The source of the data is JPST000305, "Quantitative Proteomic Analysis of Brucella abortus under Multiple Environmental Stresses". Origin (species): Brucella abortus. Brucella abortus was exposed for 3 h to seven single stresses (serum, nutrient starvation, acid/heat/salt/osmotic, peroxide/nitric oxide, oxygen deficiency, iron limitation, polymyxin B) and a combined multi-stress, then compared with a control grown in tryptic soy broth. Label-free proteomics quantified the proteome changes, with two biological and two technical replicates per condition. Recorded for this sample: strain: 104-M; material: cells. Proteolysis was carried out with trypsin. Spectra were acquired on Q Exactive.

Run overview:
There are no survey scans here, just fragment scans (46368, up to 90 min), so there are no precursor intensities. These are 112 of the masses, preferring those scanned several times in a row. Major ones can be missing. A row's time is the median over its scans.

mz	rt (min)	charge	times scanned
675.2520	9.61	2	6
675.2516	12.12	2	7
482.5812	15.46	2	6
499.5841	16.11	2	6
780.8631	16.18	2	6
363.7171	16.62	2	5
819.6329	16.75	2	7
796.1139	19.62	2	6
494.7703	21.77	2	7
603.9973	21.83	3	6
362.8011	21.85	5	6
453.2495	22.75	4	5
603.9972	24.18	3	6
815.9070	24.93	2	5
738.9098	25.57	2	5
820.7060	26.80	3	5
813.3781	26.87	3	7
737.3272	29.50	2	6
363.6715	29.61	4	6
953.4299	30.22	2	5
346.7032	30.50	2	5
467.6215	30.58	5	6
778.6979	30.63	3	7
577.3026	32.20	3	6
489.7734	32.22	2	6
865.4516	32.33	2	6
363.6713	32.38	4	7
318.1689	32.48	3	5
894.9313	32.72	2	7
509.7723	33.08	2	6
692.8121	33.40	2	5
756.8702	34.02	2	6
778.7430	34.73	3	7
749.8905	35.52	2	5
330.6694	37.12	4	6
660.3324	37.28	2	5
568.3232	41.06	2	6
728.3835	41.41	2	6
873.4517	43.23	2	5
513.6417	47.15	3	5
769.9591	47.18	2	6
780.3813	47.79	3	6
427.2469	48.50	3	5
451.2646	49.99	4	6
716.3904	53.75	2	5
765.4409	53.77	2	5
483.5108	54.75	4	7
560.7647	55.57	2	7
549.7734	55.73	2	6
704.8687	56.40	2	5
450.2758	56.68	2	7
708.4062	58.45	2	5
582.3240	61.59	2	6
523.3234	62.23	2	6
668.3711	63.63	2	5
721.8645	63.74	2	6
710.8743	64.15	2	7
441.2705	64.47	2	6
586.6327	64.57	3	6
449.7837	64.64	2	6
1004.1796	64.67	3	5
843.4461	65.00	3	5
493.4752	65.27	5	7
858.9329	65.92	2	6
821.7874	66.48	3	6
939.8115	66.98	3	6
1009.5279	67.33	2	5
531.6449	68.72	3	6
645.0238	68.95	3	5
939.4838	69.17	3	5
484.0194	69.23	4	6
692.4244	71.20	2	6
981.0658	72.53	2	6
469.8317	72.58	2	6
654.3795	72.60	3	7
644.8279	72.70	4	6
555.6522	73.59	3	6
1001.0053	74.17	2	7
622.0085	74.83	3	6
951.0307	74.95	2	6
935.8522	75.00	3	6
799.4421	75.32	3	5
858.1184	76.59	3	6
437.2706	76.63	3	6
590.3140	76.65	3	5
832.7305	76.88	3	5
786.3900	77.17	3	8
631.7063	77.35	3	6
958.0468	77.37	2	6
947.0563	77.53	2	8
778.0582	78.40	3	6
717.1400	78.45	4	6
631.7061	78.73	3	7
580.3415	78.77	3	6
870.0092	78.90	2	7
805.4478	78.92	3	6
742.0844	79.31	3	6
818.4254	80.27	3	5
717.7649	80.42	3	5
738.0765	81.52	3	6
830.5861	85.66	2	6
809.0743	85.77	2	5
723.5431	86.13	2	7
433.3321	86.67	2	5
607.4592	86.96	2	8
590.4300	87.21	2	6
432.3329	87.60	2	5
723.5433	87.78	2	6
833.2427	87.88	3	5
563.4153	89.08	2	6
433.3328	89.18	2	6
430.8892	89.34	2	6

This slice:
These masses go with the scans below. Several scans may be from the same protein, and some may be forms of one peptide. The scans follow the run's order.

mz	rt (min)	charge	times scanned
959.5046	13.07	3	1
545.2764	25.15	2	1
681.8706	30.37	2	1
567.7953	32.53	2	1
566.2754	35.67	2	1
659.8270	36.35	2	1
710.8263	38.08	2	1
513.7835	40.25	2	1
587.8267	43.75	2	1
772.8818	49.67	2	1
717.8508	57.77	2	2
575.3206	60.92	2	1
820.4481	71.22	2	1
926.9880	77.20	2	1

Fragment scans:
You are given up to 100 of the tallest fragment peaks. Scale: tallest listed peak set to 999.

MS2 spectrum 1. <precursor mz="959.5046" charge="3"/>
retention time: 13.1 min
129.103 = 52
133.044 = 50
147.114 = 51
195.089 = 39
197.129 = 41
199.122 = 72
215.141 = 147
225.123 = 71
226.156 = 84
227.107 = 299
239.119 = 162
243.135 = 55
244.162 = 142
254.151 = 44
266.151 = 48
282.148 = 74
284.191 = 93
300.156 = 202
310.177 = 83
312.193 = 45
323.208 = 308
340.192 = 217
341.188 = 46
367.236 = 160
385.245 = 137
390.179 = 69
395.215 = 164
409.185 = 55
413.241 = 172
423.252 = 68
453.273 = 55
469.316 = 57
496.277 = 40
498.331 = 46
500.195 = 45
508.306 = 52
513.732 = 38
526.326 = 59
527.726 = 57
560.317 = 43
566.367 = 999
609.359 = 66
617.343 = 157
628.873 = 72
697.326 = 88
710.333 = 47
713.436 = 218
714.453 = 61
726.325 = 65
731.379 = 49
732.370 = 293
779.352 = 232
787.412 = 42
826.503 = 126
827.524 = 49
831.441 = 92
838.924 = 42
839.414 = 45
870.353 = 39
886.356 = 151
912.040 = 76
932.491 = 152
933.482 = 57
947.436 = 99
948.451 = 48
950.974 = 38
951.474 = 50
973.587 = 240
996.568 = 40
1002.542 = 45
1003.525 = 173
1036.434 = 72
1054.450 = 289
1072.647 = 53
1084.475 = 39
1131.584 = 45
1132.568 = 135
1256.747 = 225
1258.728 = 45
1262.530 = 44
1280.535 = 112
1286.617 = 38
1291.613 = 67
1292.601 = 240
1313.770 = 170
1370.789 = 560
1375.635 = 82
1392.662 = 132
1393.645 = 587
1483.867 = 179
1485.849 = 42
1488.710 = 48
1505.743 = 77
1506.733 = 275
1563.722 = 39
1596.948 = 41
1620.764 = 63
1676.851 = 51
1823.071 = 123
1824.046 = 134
Assigned peaks: no ion series assigned
Shortlist: unassigned

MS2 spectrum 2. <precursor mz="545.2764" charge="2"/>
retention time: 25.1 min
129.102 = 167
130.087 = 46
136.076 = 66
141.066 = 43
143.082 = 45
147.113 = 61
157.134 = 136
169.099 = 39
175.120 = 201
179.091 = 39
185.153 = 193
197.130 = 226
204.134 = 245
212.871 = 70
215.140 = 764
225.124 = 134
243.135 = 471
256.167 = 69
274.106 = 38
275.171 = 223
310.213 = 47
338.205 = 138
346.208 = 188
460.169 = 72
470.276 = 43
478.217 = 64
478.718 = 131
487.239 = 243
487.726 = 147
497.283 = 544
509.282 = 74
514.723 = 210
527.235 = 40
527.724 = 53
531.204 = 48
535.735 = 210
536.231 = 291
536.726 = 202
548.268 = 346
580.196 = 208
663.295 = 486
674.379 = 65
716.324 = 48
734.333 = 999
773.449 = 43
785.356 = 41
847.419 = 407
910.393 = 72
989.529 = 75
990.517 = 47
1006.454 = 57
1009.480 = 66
Assigned peaks: 147.113 y1 +K; 204.134 y2 +G; 275.171 y3 +A; 346.208 y4 +A; 548.268 y6 +SD; 663.295 y7 +D; 734.333 y8 +A; 847.419 y9 +I; 243.135 b2 +EL; 129.102 y1-H2O; 130.087 y1-NH3; 716.324 y8-H2O; 225.124 b2-H2O; 338.205 b3-H2O; 215.140 a2; 143.082 int(AA)
Shortlist:
1. ELIADSDAAGK - 99%

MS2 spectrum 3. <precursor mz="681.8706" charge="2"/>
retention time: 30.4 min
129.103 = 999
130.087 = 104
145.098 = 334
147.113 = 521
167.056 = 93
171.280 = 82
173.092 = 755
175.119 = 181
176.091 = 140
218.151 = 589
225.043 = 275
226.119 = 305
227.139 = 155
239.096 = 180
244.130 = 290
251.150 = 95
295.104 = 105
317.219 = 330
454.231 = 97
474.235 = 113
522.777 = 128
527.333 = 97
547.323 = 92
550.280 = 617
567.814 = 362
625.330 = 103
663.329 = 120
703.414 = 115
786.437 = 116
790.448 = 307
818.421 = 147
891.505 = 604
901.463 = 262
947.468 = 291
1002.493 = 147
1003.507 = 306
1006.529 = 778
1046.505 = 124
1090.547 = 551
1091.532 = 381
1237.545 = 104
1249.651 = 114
Assigned peaks: 147.113 y1 +K; 218.151 y2 +A; 317.219 y3 +V; 547.323 y5 +MV; 703.414 y7 +GV; 790.448 y8 +S; 891.505 y9 +T; 1006.529 y10 +D; 567.814 y11^2 +K; 1249.651 y12 +D; 625.330 y12^2; 947.468 b9; 474.235 b9^2; 1046.505 b10 +V; 129.103 y1-H2O; 130.087 y1-NH3; 454.231 b4-H2O; 244.130 int(DK)
Shortlist:
1. LDKDTSGVMVVAK - 99%

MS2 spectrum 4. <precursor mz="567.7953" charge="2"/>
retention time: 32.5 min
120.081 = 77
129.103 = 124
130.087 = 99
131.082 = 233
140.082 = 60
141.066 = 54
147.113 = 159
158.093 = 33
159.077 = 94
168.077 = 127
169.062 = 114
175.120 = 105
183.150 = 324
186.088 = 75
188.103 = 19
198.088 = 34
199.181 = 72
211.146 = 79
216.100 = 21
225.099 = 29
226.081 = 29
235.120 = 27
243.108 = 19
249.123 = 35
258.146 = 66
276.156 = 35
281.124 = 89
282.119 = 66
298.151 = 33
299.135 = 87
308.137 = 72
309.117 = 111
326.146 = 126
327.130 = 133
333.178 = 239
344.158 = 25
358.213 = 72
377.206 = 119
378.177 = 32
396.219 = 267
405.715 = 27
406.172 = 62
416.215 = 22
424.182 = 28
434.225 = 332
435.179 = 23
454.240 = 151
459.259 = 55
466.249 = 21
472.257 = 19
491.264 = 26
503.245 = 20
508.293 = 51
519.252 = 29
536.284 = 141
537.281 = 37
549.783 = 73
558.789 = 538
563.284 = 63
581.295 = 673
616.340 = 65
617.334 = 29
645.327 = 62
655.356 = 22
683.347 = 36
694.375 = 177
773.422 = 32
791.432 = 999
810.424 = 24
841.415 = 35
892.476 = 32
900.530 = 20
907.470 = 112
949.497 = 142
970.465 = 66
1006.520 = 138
Assigned peaks: no ion series assigned
Shortlist: unassigned

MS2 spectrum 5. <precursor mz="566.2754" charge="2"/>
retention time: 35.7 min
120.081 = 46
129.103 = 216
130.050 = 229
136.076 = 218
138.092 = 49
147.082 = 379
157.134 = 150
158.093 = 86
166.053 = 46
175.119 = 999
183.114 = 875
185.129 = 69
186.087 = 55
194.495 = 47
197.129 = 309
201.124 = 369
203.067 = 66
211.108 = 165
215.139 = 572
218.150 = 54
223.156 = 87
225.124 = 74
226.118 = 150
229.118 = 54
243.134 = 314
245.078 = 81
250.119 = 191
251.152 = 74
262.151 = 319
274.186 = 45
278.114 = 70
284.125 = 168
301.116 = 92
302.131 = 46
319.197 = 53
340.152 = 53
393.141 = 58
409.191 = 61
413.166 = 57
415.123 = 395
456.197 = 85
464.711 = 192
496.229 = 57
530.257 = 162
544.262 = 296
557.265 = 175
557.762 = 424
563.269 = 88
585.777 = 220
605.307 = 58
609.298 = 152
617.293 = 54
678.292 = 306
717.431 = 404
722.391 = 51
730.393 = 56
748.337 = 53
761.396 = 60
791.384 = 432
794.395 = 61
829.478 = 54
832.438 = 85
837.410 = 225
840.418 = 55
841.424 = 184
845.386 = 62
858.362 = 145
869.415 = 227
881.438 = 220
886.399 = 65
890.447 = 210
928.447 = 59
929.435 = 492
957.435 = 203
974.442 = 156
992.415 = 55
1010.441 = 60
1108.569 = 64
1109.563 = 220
Assigned peaks: no ion series assigned
Shortlist: none found

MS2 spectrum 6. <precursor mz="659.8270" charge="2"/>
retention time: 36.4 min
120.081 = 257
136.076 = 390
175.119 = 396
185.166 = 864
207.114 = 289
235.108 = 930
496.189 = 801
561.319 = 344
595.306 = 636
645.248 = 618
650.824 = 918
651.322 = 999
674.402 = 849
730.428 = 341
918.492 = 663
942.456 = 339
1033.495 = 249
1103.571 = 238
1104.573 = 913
Assigned peaks: 175.119 y1 +R; 561.319 y5; 674.402 y6 +I; 1033.495 y9 +DED; 595.306 y10^2 +R; 645.248 b5; 942.456 b8 +IAL; 650.824 p-H2O^2; 651.322 p-H2O^2+i
Shortlist:
1. ERDEDIALMAR - 99%

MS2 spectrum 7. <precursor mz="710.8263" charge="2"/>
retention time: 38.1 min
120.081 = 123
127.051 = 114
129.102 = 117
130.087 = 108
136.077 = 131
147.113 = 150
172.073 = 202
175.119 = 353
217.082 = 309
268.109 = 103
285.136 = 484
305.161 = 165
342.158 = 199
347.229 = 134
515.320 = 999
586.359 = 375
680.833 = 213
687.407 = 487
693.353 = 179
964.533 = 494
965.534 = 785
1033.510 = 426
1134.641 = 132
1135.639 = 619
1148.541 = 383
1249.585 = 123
Assigned peaks: 147.113 y1 +K; 347.229 y3 +SL; 1249.585 y11; 172.073 b2 +GN; 129.102 y1-H2O; 130.087 y1-NH3; 136.077 imm. Y
Shortlist:
1. GNGYTMEYSASLK - 60%

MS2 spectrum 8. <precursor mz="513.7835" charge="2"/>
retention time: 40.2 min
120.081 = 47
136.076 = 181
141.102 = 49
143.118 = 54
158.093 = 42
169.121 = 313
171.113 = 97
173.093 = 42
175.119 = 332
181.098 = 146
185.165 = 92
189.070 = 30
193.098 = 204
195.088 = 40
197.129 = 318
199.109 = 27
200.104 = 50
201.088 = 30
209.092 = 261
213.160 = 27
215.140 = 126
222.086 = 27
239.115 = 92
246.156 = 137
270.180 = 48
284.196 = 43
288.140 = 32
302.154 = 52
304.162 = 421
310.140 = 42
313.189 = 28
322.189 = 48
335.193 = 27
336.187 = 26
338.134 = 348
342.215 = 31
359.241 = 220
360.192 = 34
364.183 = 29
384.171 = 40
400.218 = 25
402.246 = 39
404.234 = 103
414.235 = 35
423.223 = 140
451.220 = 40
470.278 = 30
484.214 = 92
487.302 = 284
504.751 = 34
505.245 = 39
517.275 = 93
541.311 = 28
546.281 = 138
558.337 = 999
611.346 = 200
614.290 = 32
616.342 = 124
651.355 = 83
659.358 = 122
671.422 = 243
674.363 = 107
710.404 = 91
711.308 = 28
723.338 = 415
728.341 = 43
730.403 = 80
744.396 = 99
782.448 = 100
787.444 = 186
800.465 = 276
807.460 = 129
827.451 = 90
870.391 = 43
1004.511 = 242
Assigned peaks: 175.119 y1 +R; 246.156 y2 +A; 359.241 y3 +L; 487.302 y4 +Q; 558.337 y5 +A; 671.422 y6 +I; 800.465 y7 +E; 158.093 y1-NH3; 342.215 y3-NH3; 470.278 y4-NH3; 541.311 y5-NH3; 782.448 y7-H2O; 209.092 b2-H2O; 338.134 b3-H2O; 451.220 b4-H2O; 199.109 a2; 313.189 int(IAQ)
Shortlist:
1. EPEIAQLAR - 99%

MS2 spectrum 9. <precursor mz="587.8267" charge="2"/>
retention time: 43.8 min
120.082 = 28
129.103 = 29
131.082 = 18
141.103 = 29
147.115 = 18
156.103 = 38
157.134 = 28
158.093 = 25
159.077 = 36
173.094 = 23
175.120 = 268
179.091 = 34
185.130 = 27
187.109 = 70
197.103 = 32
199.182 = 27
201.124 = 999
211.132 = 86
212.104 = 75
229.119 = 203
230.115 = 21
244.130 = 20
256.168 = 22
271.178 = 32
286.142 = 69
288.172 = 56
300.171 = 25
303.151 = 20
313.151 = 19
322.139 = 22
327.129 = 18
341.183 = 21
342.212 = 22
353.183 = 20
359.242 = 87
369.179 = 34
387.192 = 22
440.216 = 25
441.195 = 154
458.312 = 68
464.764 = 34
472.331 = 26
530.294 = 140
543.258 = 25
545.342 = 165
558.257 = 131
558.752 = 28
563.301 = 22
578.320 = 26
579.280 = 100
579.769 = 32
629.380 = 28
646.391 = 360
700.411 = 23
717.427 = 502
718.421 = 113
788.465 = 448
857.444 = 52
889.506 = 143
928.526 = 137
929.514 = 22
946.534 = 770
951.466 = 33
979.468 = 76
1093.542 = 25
Assigned peaks: 175.120 y1 +R; 359.242 y3 +AL; 458.312 y4 +V; 545.342 y5 +S; 646.391 y6 +T; 717.427 y7 +A; 788.465 y8 +A; 889.506 y9 +T; 946.534 y10 +G; 229.119 b2 +DI; 286.142 b3 +G; 387.192 b4 +T; 158.093 y1-NH3; 271.178 y2-NH3; 342.212 y3-NH3; 928.526 y10-H2O; 929.514 y10-NH3; 464.764 y10-H2O^2; 369.179 b4-H2O; 440.216 b5-H2O; 201.124 a2; 131.082 int(GT-CO); 157.134 int(AL-CO); 159.077 int(GT); 173.094 int(TA); 185.130 int(AL); 187.109 int(SV); 212.104 int(GTA-H2O); 230.115 int(GTA); 244.130 int(TAA)
Shortlist:
1. DIGTAATSVALR - 99%

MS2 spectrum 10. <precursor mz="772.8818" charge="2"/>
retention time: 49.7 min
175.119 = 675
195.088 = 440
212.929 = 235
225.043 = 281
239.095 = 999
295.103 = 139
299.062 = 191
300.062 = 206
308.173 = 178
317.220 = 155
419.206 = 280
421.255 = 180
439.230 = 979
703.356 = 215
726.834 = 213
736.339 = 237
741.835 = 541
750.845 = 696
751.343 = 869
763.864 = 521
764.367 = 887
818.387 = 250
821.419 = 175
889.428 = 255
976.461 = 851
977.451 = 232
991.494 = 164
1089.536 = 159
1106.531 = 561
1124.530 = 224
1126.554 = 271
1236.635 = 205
Assigned peaks: 175.119 y1 +R; 439.230 y3 +TY; 1126.554 y9; 419.206 b3 +RFD; 991.494 b8; 1106.531 b9 +D; 764.367 p-NH3^2
Shortlist:
1. RFDC(+57.02)IISVDTYR - 90%

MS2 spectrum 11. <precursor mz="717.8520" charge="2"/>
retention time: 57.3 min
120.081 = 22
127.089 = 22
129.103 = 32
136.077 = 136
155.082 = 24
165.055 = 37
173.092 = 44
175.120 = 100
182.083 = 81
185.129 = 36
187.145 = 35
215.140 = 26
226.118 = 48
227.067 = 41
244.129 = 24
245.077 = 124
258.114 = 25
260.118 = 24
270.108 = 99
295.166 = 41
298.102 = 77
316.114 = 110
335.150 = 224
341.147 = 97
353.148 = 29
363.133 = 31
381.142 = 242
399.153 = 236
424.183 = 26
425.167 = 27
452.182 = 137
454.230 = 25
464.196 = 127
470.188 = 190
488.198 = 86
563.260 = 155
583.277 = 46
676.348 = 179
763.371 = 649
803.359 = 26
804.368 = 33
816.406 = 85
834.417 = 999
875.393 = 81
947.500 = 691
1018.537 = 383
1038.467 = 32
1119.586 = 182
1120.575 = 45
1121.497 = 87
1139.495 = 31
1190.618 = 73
Assigned peaks: 175.120 y1 +R; 335.150 y2 +C(+57.02); 464.196 y3 +E; 563.260 y4 +V; 676.348 y5 +L; 763.371 y6 +S; 834.417 y7 +A; 947.500 y8 +L; 1018.537 y9 +A; 1119.586 y10 +T; 1190.618 y11 +A; 245.077 b2 +ED; 316.114 b3 +A; 488.198 b5 +TA; 816.406 y7-H2O; 227.067 b2-H2O; 298.102 b3-H2O; 399.153 b4-H2O; 470.188 b5-H2O; 583.277 b6-H2O; 155.082 int(AT-H2O); 173.092 int(AT); 185.129 int(AL); 226.118 int(ATA-H2O); 244.129 int(ATA)
Shortlist:
1. EDATALASLVEC(+57.02)R - 99%

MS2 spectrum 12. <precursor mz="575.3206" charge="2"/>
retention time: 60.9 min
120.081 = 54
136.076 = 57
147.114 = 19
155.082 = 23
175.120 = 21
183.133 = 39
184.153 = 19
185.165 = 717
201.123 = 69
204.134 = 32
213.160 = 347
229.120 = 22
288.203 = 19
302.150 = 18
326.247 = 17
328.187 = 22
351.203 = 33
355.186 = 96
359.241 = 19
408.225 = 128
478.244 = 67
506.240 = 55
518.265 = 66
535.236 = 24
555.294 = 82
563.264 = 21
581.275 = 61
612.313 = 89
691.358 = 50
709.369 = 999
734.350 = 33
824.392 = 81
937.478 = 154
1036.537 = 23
Assigned peaks: 147.114 y1 +K; 204.134 y2 +G; 351.203 y3 +F; 408.225 y4 +G; 555.294 y5 +F; 612.313 y6 +G; 709.369 y7 +P; 355.186 y7^2; 824.392 y8 +D; 937.478 y9 +L; 1036.537 y10 +V; 213.160 b2 +IV; 326.247 b3 +L; 185.165 a2; 155.082 int(PG); 201.123 int(LD-CO); 229.120 int(LD); 302.150 int(PGF); 328.187 int(VLD); 506.240 int(PGFGF); 563.264 int(PGFGFG); 120.081 imm. F
Shortlist:
1. IVLDPGFGFGK - 99%

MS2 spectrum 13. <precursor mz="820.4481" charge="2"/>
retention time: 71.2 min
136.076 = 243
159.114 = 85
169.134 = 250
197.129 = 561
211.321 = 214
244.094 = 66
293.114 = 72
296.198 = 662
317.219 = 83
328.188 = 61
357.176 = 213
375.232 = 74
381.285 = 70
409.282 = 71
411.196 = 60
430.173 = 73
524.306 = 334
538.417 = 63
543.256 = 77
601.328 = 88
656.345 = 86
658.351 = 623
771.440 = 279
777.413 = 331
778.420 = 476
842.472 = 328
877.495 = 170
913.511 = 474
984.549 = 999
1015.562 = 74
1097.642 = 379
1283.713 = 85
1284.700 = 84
Assigned peaks: 375.232 y3 +LSR; 601.328 y5 +PE; 658.351 y6 +G; 771.440 y7 +L; 842.472 y8 +A; 913.511 y9 +A; 984.549 y10 +A; 1097.642 y11 +L; 1283.713 y12 +W; 357.176 b3 +LDQ; 543.256 b4 +W; 656.345 b5 +L; 244.094 int(DQ); 430.173 int(DQW)
Shortlist:
1. LDQWLAAALGPELSR - 99%

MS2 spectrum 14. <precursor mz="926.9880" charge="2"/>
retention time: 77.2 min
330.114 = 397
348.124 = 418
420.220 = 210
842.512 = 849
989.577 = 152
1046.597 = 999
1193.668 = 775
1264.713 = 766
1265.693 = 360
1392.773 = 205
Assigned peaks: 420.220 y4; 842.512 y8; 989.577 y9 +F; 1046.597 y10 +G; 1193.668 y11 +F; 1264.713 y12 +A; 1392.773 y13 +Q; 348.124 b3 +MSE; 330.114 b3-H2O
Shortlist:
1. MSELQAFGFPLLVGTSR - 99%

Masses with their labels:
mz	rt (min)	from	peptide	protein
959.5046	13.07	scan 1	unknown	-
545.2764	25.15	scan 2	ELIADSDAAGK	Pseudouridine synthase (Q57BM5)
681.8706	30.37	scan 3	LDKDTSGVMVVAK	Pseudouridine synthase (Q57BM5)
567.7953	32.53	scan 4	unknown	-
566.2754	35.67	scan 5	unknown	-
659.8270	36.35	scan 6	ERDEDIALMAR	folP
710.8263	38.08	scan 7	GNGYTMEYSASLK (uncertain)	-
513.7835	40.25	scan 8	EPEIAQLAR	folP
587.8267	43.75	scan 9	DIGTAATSVALR	folP
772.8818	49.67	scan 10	RFDC(+57.02)IISVDTYR	folP
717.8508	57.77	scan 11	EDATALASLVEC(+57.02)R	Pseudouridine synthase (Q57BM5)
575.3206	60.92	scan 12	IVLDPGFGFGK	folP
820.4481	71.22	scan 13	LDQWLAAALGPELSR	Pseudouridine synthase (Q57BM5)
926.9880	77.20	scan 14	MSELQAFGFPLLVGTSR	folP

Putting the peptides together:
- Scans 2, 3, 11 and 13: 4 peptides of Pseudouridine synthase (BruAb1_1639, Q57BM5). These scans cover residues 3-13, 15-29, 138-150 and 231-243 of its 334 residues.
- Scans 6, 8, 9, 10, 12 and 14: 6 peptides of Dihydropteroate synthase (folP, Q57DA1). These scans cover residues 92-103, 127-135, 181-219 and 236-247 of its 279 residues.